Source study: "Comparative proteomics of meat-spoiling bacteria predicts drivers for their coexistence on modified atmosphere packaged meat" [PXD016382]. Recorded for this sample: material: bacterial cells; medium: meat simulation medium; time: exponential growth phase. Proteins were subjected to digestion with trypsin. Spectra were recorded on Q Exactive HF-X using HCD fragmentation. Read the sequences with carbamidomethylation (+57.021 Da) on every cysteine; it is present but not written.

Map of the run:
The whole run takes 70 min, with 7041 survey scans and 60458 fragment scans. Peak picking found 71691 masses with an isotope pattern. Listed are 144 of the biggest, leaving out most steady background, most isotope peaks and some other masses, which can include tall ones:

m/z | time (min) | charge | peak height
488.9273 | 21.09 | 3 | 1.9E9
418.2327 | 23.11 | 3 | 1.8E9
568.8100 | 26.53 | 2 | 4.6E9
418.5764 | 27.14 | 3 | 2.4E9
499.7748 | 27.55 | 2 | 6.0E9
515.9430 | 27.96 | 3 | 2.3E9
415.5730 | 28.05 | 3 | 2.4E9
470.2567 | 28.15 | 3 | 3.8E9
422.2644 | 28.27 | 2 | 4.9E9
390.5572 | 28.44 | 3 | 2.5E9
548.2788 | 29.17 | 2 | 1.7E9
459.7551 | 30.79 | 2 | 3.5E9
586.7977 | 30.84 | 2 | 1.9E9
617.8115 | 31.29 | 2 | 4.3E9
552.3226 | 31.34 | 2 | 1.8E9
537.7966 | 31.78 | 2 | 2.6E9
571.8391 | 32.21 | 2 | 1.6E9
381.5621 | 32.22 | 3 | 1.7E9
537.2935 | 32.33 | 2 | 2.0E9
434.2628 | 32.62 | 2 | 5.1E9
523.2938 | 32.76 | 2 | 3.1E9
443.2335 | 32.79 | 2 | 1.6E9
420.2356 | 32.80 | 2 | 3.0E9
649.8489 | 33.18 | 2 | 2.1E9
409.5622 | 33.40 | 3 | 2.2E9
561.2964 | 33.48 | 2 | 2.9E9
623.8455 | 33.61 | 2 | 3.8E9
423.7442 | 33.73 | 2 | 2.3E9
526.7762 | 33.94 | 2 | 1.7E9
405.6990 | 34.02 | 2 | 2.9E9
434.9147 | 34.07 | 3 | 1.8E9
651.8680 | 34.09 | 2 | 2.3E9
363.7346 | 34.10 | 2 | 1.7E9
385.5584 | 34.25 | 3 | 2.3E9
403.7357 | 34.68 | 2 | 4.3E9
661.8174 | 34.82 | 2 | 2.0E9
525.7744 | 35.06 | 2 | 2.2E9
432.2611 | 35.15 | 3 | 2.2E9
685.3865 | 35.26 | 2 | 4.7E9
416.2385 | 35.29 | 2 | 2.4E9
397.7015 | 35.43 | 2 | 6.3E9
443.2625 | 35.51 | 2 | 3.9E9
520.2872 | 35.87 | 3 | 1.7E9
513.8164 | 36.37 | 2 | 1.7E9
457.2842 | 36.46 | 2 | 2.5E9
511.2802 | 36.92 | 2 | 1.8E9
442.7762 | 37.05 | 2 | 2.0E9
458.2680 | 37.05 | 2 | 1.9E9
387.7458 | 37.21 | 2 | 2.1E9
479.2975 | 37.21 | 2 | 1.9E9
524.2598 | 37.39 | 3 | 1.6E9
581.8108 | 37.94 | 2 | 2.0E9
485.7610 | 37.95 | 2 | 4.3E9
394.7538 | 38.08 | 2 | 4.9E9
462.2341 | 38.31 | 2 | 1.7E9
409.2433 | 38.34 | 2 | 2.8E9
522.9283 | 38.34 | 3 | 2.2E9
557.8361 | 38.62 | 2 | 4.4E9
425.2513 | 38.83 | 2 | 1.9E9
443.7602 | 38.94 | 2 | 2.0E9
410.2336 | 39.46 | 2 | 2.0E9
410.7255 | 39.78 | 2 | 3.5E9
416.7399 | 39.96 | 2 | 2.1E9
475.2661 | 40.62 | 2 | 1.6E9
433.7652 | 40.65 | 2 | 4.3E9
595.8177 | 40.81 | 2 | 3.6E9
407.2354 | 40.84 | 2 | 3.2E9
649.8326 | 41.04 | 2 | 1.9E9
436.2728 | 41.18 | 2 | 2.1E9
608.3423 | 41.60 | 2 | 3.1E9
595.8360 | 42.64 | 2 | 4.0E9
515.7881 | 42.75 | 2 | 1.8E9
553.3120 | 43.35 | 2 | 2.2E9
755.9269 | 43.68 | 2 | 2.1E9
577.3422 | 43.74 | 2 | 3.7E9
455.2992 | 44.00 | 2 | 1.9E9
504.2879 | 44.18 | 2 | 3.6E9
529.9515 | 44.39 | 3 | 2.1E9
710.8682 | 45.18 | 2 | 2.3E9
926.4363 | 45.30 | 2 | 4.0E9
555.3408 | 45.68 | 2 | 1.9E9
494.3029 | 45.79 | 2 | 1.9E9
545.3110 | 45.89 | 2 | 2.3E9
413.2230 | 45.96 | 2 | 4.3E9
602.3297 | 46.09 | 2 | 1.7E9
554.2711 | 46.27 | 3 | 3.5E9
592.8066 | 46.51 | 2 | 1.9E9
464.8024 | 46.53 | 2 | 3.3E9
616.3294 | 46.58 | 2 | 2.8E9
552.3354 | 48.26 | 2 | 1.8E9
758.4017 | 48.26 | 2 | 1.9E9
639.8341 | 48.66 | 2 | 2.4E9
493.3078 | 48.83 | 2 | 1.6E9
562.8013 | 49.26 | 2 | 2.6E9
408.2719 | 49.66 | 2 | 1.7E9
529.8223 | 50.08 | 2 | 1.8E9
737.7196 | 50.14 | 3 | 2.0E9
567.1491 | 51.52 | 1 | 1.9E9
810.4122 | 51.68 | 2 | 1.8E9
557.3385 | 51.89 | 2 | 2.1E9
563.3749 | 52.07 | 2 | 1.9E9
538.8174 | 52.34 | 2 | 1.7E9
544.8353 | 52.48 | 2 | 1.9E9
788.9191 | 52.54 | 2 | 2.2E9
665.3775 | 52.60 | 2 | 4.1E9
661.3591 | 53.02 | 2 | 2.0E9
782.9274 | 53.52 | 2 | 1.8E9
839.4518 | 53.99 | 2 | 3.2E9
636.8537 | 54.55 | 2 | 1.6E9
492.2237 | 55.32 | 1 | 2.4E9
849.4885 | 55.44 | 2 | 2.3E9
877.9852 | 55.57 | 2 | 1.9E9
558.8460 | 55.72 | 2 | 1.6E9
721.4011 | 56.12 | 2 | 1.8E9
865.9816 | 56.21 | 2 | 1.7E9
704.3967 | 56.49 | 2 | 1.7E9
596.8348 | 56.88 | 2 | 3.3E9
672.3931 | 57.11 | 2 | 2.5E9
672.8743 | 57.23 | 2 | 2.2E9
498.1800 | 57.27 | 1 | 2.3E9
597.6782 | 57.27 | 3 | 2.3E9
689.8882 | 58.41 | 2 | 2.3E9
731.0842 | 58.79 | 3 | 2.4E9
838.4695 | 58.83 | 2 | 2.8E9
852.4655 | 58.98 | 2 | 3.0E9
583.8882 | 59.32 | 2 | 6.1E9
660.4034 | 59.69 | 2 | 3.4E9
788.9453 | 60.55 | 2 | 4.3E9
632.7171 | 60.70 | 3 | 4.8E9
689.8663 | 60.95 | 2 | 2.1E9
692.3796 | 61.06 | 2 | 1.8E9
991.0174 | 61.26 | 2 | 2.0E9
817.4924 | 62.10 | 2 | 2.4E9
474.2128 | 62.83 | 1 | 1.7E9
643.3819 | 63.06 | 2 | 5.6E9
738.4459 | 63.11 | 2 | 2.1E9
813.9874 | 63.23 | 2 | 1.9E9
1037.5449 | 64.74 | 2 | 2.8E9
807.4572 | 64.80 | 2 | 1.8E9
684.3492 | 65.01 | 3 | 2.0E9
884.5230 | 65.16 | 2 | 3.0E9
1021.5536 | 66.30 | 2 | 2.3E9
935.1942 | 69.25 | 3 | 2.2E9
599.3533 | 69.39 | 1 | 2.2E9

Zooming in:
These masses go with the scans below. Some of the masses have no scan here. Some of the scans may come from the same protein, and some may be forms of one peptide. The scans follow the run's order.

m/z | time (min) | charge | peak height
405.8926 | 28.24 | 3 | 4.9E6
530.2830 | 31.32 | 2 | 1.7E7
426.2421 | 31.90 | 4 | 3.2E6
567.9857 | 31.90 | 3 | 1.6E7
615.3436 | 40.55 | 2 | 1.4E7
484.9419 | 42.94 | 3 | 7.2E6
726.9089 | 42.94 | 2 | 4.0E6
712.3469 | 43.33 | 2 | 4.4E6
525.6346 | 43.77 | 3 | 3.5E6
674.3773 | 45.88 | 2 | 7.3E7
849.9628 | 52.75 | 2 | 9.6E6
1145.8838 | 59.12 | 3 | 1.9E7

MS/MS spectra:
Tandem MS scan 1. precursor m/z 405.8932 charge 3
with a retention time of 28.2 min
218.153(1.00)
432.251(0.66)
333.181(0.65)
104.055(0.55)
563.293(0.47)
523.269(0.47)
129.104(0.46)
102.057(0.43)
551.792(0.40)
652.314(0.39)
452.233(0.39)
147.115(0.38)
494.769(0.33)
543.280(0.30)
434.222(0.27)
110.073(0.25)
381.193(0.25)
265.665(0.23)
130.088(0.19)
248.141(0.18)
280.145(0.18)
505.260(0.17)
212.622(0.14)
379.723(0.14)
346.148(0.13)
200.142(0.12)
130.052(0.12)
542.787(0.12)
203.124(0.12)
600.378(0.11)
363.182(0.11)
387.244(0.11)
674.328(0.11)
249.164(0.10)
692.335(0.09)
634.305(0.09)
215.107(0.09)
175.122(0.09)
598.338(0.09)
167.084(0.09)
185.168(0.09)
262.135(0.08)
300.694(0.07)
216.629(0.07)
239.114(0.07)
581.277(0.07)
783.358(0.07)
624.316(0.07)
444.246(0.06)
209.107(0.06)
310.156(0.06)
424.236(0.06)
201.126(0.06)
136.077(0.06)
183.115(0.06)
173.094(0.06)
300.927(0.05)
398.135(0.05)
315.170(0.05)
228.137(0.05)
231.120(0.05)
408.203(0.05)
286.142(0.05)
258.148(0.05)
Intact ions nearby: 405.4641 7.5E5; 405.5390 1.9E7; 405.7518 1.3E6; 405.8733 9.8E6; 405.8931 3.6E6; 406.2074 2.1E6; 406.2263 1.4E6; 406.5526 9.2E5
Explained peaks:
mz,ion
102.057,immonium E
175.122,y1
200.142,a2
228.137,b2
265.665,y4 2+
379.723,y6 2+
444.246,y7 2+
494.769,y8 2+
542.787,y9-H2O 2+
543.280,y9-NH3 2+
551.792,y9 2+
Possible peptides:
#1 INTEIDAQRR - highly likely, 90%
From: DnaD domain protein (BTBSAS_210005, A0A1D2KD25)
Probable second peptide in the scan: AAHTAAEMVDAK [z=3] - y1 147.115, y2 218.153, b3 280.145, y3 333.181, b4 381.193, y4 432.251, b5 452.233, b6 523.269, y5 563.293, b7 652.314, y6 692.335, b8 783.358

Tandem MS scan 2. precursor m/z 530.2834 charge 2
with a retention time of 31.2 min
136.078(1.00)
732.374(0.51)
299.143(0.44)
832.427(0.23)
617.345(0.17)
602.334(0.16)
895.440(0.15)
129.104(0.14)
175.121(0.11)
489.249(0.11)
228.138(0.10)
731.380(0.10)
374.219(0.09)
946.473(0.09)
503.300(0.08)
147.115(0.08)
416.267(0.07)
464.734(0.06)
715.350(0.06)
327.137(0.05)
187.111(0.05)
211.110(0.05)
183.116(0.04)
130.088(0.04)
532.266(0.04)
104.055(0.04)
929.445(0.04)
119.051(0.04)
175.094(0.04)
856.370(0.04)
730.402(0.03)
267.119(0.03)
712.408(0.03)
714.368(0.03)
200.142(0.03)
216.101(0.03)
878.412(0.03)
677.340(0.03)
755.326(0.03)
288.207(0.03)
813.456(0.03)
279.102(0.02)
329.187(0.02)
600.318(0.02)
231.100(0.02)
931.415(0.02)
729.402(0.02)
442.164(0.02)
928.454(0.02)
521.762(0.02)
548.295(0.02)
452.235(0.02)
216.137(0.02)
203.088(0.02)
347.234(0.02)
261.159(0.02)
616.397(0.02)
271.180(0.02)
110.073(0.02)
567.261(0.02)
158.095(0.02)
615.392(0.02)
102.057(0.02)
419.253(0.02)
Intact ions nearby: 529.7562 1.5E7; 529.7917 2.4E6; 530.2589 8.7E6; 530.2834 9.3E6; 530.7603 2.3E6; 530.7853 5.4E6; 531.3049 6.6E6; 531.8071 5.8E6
Explained peaks:
mz,ion
102.057,immonium E
158.095,y1-NH3
175.121,y1
200.142,a2
211.110,b2-NH3
228.138,b2
329.187,b3
374.219,y3
464.734,y8-H2O 2+
489.249,y4
602.334,y5
731.380,y6
832.427,y7
928.454,y8-H2O
929.445,y8-NH3
946.473,y8
Possible peptides:
#1 INTEIDAQR - almost certain, 99%
From: DnaD domain protein (BTBSAS_210005, A0A1D2KD25)

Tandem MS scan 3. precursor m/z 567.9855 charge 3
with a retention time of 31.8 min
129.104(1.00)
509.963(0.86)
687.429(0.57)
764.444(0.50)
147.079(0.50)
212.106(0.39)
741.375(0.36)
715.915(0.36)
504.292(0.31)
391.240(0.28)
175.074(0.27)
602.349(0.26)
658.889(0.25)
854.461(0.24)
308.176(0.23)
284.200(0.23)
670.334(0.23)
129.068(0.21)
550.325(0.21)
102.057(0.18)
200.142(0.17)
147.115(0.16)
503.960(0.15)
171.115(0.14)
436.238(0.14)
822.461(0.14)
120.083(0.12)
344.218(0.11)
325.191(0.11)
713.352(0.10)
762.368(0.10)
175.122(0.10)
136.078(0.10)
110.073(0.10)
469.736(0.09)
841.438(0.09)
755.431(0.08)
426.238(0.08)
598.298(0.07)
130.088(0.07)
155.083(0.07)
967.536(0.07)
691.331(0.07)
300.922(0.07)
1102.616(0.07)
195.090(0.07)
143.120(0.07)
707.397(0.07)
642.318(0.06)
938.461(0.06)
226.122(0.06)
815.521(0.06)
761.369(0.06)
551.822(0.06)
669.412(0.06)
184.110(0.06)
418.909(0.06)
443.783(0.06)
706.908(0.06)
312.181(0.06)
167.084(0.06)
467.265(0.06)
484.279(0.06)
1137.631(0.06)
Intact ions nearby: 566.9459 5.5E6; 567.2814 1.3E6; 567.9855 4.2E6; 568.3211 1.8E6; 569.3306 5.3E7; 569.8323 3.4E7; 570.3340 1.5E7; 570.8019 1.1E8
Explained peaks:
mz,ion
102.057,immonium E
120.083,immonium F
129.104,y1-H2O
130.088,y1-NH3
147.079,a2
147.115,y1
175.074,b2
325.191,PNL internal
344.218,y6 2+
391.240,y3
426.238,PNLT internal
443.783,y8 2+
509.963,y14 3+
551.822,y10 2+
602.349,y11 2+
642.318,PNLTSE internal
658.889,y12 2+
687.429,y6
706.908,y13-H2O 2+
707.397,y13-NH3 2+
715.915,y13 2+
755.431,y14-H2O 2+
764.444,y14 2+
815.521,y7
Possible peptides:
#1 SSPNLTSEAKPAKPFK - almost certain, 99%
From: DnaD domain protein (BTBSAS_210005, A0A1D2KD25)

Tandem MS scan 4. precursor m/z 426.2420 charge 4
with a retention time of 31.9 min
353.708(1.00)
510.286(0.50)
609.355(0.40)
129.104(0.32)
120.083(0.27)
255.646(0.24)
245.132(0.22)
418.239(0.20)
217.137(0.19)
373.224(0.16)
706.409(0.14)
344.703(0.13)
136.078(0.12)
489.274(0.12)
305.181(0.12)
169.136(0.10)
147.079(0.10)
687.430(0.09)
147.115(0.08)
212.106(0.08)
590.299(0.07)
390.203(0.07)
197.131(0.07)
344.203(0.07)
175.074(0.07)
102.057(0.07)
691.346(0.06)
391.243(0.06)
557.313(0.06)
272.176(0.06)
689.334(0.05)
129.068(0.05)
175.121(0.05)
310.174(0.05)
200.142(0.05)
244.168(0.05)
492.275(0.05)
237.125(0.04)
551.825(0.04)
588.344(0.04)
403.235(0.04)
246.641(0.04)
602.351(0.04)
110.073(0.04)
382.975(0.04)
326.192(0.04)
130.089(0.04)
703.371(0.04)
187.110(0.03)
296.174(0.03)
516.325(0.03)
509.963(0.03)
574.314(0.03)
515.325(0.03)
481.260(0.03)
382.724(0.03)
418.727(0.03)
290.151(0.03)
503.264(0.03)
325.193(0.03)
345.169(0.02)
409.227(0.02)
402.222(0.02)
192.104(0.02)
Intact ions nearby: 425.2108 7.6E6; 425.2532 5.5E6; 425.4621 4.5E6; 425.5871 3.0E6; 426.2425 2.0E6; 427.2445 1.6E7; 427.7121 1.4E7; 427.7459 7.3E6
Same neutral mass as scan 3, in a different charge state and at about the same time. Shared peaks include that scan's b2, y1, y3, y6, y10 2+, y11 2+ and y14 3+.
Explained peaks:
mz,ion
102.057,immonium E
120.083,immonium F
129.104,y1-H2O
130.089,y1-NH3
147.079,a2
147.115,y1
175.074,b2
382.724,y14 4+
382.975,y14 4+ iso1
391.243,y3
509.963,y14 3+
551.825,y10 2+
602.351,y11 2+
687.430,y6
Possible peptides:
#1 SSPNLTSEAKPAKPFK - highly likely, 90%
From: DnaD domain protein (BTBSAS_210005, A0A1D2KD25)

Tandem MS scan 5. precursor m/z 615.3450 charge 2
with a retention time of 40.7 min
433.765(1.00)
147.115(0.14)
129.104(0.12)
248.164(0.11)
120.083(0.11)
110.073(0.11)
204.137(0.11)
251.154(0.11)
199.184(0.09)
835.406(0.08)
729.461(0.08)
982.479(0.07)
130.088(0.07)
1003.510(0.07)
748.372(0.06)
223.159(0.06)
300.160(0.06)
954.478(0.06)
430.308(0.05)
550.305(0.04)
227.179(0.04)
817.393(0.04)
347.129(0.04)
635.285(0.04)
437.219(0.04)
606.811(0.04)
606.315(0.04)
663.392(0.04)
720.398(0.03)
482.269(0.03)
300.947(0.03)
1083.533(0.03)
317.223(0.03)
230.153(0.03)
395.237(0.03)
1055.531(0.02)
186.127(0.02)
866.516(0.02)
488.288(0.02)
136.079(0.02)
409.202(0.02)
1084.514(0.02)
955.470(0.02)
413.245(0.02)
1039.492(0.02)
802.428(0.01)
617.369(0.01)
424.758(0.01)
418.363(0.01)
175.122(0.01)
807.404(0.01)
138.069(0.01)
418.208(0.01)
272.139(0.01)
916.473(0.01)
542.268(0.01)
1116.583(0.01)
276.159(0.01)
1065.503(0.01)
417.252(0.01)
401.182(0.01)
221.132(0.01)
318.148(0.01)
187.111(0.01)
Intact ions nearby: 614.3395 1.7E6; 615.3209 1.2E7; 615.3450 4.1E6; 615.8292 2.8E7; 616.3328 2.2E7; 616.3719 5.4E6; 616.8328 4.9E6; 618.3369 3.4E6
Explained peaks:
mz,ion
129.104,y1-H2O
130.088,y1-NH3
147.115,y1
199.184,a2
227.179,b2
300.160,y6-NH3 2+
417.252,y4
488.288,y5
802.428,y7
916.473,y8
1003.510,y9
1116.583,y10
Possible peptides:
#1 ILSNWQANGVK - almost certain, 98%
From: DnaD domain protein (BTBSAS_210005, A0A1D2KD25)
Probable second peptide in the scan: RDEYALSFTK [z=2] - y2 248.164, b2 272.139, y3 395.237, b3 401.182, y4 482.269, b5 635.285, b6 748.372, b7 835.406, b8 982.479

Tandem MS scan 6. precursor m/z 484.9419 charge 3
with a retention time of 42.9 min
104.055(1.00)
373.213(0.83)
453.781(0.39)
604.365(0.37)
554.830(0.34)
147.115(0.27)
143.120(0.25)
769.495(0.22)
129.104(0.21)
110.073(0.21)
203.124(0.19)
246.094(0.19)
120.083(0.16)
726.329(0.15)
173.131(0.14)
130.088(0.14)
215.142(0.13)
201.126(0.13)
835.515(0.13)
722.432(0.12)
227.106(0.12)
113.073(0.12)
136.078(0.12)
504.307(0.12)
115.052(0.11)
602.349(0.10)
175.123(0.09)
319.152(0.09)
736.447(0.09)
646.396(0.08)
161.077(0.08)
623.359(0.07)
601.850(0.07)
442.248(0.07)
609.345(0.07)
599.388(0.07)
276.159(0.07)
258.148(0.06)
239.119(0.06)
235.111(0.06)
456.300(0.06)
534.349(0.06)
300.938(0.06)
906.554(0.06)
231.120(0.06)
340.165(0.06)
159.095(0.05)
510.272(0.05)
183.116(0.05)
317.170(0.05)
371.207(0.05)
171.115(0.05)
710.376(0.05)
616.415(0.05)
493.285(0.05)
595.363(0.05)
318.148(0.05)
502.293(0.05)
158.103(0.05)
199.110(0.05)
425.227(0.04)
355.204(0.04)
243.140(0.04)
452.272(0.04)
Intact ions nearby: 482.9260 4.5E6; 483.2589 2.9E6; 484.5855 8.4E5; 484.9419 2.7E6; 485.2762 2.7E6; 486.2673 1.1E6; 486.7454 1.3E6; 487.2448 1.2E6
Explained peaks:
mz,ion
104.055,immonium M
110.073,immonium H
115.052,b2
129.104,y1-H2O
130.088,y1-NH3
143.120,GI-CO internal
147.115,y1
171.115,GI internal
173.131,VT-CO internal
183.116,VT-H2O internal
199.110,PE-CO internal
201.126,VT internal
203.124,MV-CO internal
227.106,PE internal
231.120,MV internal
239.119,TH internal
246.094,b3
258.148,y2-H2O
276.159,y2
340.165,TTH internal
355.204,y3-H2O
373.213,y3
453.781,y8 2+
504.307,y9 2+
554.830,y10 2+
595.363,y11-H2O 2+
599.388,y5
604.365,y11 2+
769.495,y7
906.554,y8
Possible peptides:
#1 GGMVTTHGIIIPEK - almost certain, 99%
From: Lin0512 family protein (CNY62_10595, A0A1D2LSB8)

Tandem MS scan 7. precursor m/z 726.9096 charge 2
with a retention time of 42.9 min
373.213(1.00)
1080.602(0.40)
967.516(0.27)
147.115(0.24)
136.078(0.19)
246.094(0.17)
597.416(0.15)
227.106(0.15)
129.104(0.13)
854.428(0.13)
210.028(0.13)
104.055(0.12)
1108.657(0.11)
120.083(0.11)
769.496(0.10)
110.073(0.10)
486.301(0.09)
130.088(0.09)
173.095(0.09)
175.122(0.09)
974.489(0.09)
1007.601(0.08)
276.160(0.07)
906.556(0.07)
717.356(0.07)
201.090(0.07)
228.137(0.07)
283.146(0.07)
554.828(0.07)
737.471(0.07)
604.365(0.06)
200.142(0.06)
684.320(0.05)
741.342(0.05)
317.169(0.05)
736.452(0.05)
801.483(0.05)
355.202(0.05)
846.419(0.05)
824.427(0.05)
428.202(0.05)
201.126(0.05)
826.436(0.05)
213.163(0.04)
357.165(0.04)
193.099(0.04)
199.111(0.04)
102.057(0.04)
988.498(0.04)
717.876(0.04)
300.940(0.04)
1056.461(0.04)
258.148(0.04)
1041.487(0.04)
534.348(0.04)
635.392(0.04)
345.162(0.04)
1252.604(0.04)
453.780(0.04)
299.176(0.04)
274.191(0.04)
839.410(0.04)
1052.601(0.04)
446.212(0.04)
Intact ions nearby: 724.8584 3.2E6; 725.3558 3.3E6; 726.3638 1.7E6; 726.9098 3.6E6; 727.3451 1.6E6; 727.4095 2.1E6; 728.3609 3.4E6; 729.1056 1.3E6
The same neutral mass as scan 6, in a different charge state and at about the same time. Recurring here: scan 6's y1, y2, y3, y7, y8, y8 2+, y10 2+ and y11 2+.
Explained peaks:
mz,ion
102.057,immonium E
104.055,immonium M
110.073,immonium H
129.104,y1-H2O
130.088,y1-NH3
147.115,y1
199.111,PE-CO internal
201.126,VT internal
227.106,PE internal
246.094,b3
258.148,y2-H2O
276.160,y2
317.169,a4
345.162,b4
355.202,y3-H2O
373.213,y3
428.202,b5-H2O
446.212,b5
453.780,y8 2+
486.301,y4
554.828,y10 2+
604.365,y11 2+
684.320,b7
741.342,b8
769.496,y7
826.436,a9
854.428,b9
906.556,y8
967.516,b10
1007.601,y9
1052.601,a11
1080.602,b11
1108.657,y10
Possible peptides:
#1 GGMVTTHGIIIPEK - almost certain, 99%
From: Lin0512 family protein (CNY62_10595, A0A1D2LSB8)

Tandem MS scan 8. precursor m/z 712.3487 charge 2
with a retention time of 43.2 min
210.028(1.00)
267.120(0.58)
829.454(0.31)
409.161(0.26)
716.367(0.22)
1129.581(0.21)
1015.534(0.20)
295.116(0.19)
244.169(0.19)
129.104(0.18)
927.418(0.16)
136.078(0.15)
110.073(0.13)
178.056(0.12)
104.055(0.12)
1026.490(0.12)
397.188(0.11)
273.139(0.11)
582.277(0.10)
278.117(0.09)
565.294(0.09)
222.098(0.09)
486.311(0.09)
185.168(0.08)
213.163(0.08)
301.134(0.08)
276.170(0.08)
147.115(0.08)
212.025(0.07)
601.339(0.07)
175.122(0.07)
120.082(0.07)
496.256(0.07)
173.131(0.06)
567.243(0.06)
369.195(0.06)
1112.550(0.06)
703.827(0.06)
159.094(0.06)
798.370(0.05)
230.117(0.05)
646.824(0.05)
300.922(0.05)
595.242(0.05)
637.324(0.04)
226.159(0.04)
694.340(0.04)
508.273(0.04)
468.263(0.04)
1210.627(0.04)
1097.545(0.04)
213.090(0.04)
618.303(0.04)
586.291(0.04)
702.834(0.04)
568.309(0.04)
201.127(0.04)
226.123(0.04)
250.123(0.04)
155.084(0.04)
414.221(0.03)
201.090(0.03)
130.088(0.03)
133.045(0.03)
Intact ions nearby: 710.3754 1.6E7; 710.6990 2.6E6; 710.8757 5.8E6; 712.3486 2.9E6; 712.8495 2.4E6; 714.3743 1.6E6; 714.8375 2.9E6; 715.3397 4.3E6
Explained peaks:
mz,ion
104.055,immonium M
129.104,y1-H2O
130.088,y1-NH3
136.078,immonium Y
147.115,y1
159.094,immonium W
226.159,y2-H2O
244.169,y2
250.123,YN-CO internal
267.120,a2
273.139,NW-CO internal
278.117,YN internal
295.116,b2
301.134,NW internal
409.161,b3
414.221,NWL internal
486.311,y4
508.273,y8 2+
565.294,y9 2+
567.243,a4
595.242,b4
601.339,y5
646.824,y10 2+
716.367,y6
829.454,y7
1015.534,y8
1112.550,y9-NH3
1129.581,y9
Possible peptides:
#1 MYNWLDDNKPK - almost certain, 99%
From: DnaD domain protein (BTBSAS_210005, A0A1D2KD25)

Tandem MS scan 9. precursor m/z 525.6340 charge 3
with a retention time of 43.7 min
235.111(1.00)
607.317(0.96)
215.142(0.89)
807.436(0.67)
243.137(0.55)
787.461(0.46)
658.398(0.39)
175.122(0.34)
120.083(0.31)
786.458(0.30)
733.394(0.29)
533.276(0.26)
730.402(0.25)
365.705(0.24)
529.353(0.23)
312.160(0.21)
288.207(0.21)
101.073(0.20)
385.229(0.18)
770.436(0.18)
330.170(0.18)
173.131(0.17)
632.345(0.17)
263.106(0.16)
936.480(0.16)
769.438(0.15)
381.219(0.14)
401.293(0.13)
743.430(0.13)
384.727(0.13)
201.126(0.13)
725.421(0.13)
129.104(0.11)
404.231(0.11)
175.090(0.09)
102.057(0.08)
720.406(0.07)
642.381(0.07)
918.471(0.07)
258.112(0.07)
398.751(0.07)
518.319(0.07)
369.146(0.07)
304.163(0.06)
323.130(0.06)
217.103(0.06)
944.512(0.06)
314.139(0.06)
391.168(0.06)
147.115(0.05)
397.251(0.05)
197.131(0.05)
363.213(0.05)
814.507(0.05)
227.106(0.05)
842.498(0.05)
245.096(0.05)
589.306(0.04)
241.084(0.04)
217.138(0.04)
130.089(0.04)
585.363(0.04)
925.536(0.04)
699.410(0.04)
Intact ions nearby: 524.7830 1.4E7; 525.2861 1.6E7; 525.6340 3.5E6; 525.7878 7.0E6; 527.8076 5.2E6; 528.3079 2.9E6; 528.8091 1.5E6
Explained peaks:
mz,ion
101.073,immonium Q
102.057,immonium E
120.083,immonium F
175.122,y1
363.213,b7-H2O 2+
404.231,y3
533.276,y4
585.363,b5
632.345,y5
642.381,b6
725.421,b7-H2O
733.394,y6
743.430,b7
814.507,a8
842.498,b8
925.536,b9-H2O
Possible peptides:
#1 ARIPFGTVTVETQR - almost certain, 99%
From: Lin0512 family protein (CNY62_10595, A0A1D2LSB8)
Probable second peptide in the scan: LESIPESFK [z=2] - y1 147.115, b2 243.137, b3 330.170, y3 381.219, y5 607.317, y6 720.406, y7 807.436, y8 936.480

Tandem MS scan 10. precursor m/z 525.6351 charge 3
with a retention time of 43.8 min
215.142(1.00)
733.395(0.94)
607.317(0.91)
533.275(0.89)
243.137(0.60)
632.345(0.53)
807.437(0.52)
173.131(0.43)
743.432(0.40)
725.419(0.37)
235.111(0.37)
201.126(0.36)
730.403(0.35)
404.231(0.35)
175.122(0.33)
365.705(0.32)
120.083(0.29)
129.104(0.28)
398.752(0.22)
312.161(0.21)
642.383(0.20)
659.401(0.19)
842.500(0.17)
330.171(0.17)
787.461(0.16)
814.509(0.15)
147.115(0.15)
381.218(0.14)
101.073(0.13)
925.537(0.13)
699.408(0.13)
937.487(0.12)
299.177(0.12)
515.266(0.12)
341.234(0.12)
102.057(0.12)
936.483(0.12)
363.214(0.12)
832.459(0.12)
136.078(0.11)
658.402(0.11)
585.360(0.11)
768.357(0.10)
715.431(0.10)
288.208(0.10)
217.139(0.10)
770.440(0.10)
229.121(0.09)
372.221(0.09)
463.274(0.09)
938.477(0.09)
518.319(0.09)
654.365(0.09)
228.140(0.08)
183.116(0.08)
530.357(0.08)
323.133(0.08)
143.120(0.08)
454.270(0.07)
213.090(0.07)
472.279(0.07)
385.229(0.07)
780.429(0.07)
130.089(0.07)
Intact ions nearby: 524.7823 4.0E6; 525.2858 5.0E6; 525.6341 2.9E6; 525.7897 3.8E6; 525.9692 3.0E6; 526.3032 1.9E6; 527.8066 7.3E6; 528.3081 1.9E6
Same precursor as scan 9 and at about the same time. The peaks in common include that scan's b6, b7, b8, y1, y3, y4, y5 and y6.
Explained peaks:
mz,ion
101.073,immonium Q
102.057,immonium E
120.083,immonium F
175.122,y1
341.234,b3
363.214,b7-H2O 2+
372.221,b7 2+
404.231,y3
463.274,b9-H2O 2+
472.279,b9 2+
515.266,y4-H2O
533.275,y4
585.360,b5
632.345,y5
642.383,b6
715.431,a7
725.419,b7-H2O
733.395,y6
743.432,b7
814.509,a8
832.459,y7
842.500,b8
925.537,b9-H2O
Possible peptides:
#1 ARIPFGTVTVETQR - almost certain, 99%
From: Lin0512 family protein (CNY62_10595, A0A1D2LSB8)
Probable second peptide in the scan: LESIPESFK [z=2] - y1 147.115, b2 243.137, b3 330.171, y3 381.218, y5 607.317, y7 807.437, y8 936.483

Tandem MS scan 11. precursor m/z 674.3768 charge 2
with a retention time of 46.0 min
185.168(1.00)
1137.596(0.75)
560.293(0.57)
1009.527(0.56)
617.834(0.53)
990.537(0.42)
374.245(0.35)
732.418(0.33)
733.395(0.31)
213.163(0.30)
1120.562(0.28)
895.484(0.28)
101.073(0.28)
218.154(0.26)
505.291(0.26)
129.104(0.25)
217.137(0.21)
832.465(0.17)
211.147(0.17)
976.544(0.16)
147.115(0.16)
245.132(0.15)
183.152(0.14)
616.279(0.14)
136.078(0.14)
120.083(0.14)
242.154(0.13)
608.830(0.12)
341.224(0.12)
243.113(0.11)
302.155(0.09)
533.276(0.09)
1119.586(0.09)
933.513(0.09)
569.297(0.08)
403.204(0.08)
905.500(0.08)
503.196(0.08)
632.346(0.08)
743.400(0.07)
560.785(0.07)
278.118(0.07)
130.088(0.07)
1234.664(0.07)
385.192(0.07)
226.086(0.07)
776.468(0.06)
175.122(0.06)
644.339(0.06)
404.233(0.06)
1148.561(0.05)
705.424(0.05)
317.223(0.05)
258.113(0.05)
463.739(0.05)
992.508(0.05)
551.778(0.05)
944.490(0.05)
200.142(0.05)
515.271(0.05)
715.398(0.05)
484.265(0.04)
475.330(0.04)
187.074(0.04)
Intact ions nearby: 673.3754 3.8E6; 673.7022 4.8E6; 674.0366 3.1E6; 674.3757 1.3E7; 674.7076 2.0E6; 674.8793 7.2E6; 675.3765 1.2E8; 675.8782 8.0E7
Against scan 9, this peptide measures about 227.14 Da lighter. The peaks in common include scan 9's y1, y3, y4, y5 and y6.
Explained peaks:
mz,ion
101.073,immonium Q
120.083,immonium F
175.122,y1
183.152,a2
211.147,b2
302.155,PFG internal
403.204,PFGT internal
404.233,y3
533.276,y4
608.830,y11-H2O 2+
617.834,y11 2+
632.346,y5
733.395,y6
832.465,y7
933.513,y8
990.537,y9
1234.664,y11
Possible peptides:
#1 IPFGTVTVETQR - almost certain, 99%
From: Lin0512 family protein (CNY62_10595, A0A1D2LSB8)
Probable second peptide in the scan: VIQNYNLMGVAK [z=2] - y1 147.115, b2 213.163, y2 218.154, y3 317.223, b3 341.224, y4 374.245, y5 505.291, y7 732.418, y8 895.484, y9 1009.527, y10 1137.596

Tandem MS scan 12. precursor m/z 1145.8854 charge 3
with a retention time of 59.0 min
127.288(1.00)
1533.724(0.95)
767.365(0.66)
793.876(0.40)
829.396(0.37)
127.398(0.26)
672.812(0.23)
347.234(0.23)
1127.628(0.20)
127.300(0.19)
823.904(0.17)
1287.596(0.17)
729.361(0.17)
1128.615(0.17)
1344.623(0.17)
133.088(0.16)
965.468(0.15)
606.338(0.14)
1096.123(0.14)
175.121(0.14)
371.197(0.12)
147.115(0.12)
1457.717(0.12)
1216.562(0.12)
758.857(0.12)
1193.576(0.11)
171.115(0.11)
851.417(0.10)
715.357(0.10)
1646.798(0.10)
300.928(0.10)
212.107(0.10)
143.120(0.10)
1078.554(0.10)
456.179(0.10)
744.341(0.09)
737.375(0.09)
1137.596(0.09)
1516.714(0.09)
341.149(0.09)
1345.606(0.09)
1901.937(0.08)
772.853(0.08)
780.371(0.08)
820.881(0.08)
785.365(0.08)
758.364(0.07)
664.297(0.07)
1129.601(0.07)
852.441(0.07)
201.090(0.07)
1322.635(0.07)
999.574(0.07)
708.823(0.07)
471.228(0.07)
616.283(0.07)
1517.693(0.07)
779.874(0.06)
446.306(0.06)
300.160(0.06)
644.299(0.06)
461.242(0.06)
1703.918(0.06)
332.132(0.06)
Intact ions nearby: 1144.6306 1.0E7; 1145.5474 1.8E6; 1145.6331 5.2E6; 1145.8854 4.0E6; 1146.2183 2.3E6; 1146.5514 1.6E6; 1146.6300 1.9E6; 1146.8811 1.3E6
Explained peaks:
mz,ion
143.120,a2
147.115,y1
171.115,b2
201.090,EA internal
212.107,PN internal
300.160,GIE internal
332.132,EAM internal
341.149,PNE internal
347.234,y3
371.197,AGIE internal
446.306,y4
456.179,PNED internal
471.228,b5
606.338,y5
644.299,b12 2+
664.297,b13-NH3 2+
672.812,b13 2+
729.361,b7-H2O
737.375,y6
758.364,y13-H2O 2+
758.857,y13-NH3 2+
767.365,y13 2+
785.365,b15-NH3 2+
793.876,b15 2+
820.881,b16-NH3 2+
823.904,y14 2+
829.396,b16 2+
851.417,y7
965.468,y8
1078.554,y9
1193.576,y10
1216.562,b11
1287.596,b12
1322.635,y11
1344.623,b13
1457.717,b14
1516.714,y13-NH3
1533.724,y13
1646.798,y14
1901.937,b18
Possible peptides:
#1 AVDNAIYHNSMAGIEAMLPNEDLNNMCVTVK isolated at M+1 - almost certain, 99%
From: Lin0512 family protein (CNY62_10595, A0A1D2LSB8)

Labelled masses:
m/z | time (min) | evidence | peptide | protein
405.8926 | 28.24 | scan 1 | INTEIDAQRR | DnaD domain protein (A0A1D2KD25)
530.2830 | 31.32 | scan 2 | INTEIDAQR | DnaD domain protein (A0A1D2KD25)
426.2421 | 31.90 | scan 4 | SSPNLTSEAKPAKPFK | DnaD domain protein (A0A1D2KD25)
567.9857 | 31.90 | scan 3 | SSPNLTSEAKPAKPFK | DnaD domain protein (A0A1D2KD25)
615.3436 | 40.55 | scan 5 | ILSNWQANGVK | DnaD domain protein (A0A1D2KD25)
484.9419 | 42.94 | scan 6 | GGMVTTHGIIIPEK | Lin0512 family protein (A0A1D2LSB8)
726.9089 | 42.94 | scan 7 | GGMVTTHGIIIPEK | Lin0512 family protein (A0A1D2LSB8)
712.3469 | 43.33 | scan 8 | MYNWLDDNKPK | DnaD domain protein (A0A1D2KD25)
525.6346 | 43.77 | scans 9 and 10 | ARIPFGTVTVETQR | Lin0512 family protein (A0A1D2LSB8)
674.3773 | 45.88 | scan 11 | IPFGTVTVETQR | Lin0512 family protein (A0A1D2LSB8)
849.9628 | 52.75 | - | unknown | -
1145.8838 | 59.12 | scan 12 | AVDNAIYHNSMAGIEAMLPNEDLNNMCVTVK isolated at M+1 | Lin0512 family protein (A0A1D2LSB8)

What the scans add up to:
- Scans 1, 2, 3, 4, 5 and 8: 5 peptides of DnaD domain protein (BTBSAS_210005, A0A1D2KD25). These scans cover residues 83-92, 184-194 and 217-243 of its 244 residues.
- Scans 6, 7, 9, 10, 11 and 12: 4 peptides of Lin0512 family protein (CNY62_10595, A0A1D2LSB8). These scans cover residues 27-57 and 74-101 of its 119 residues.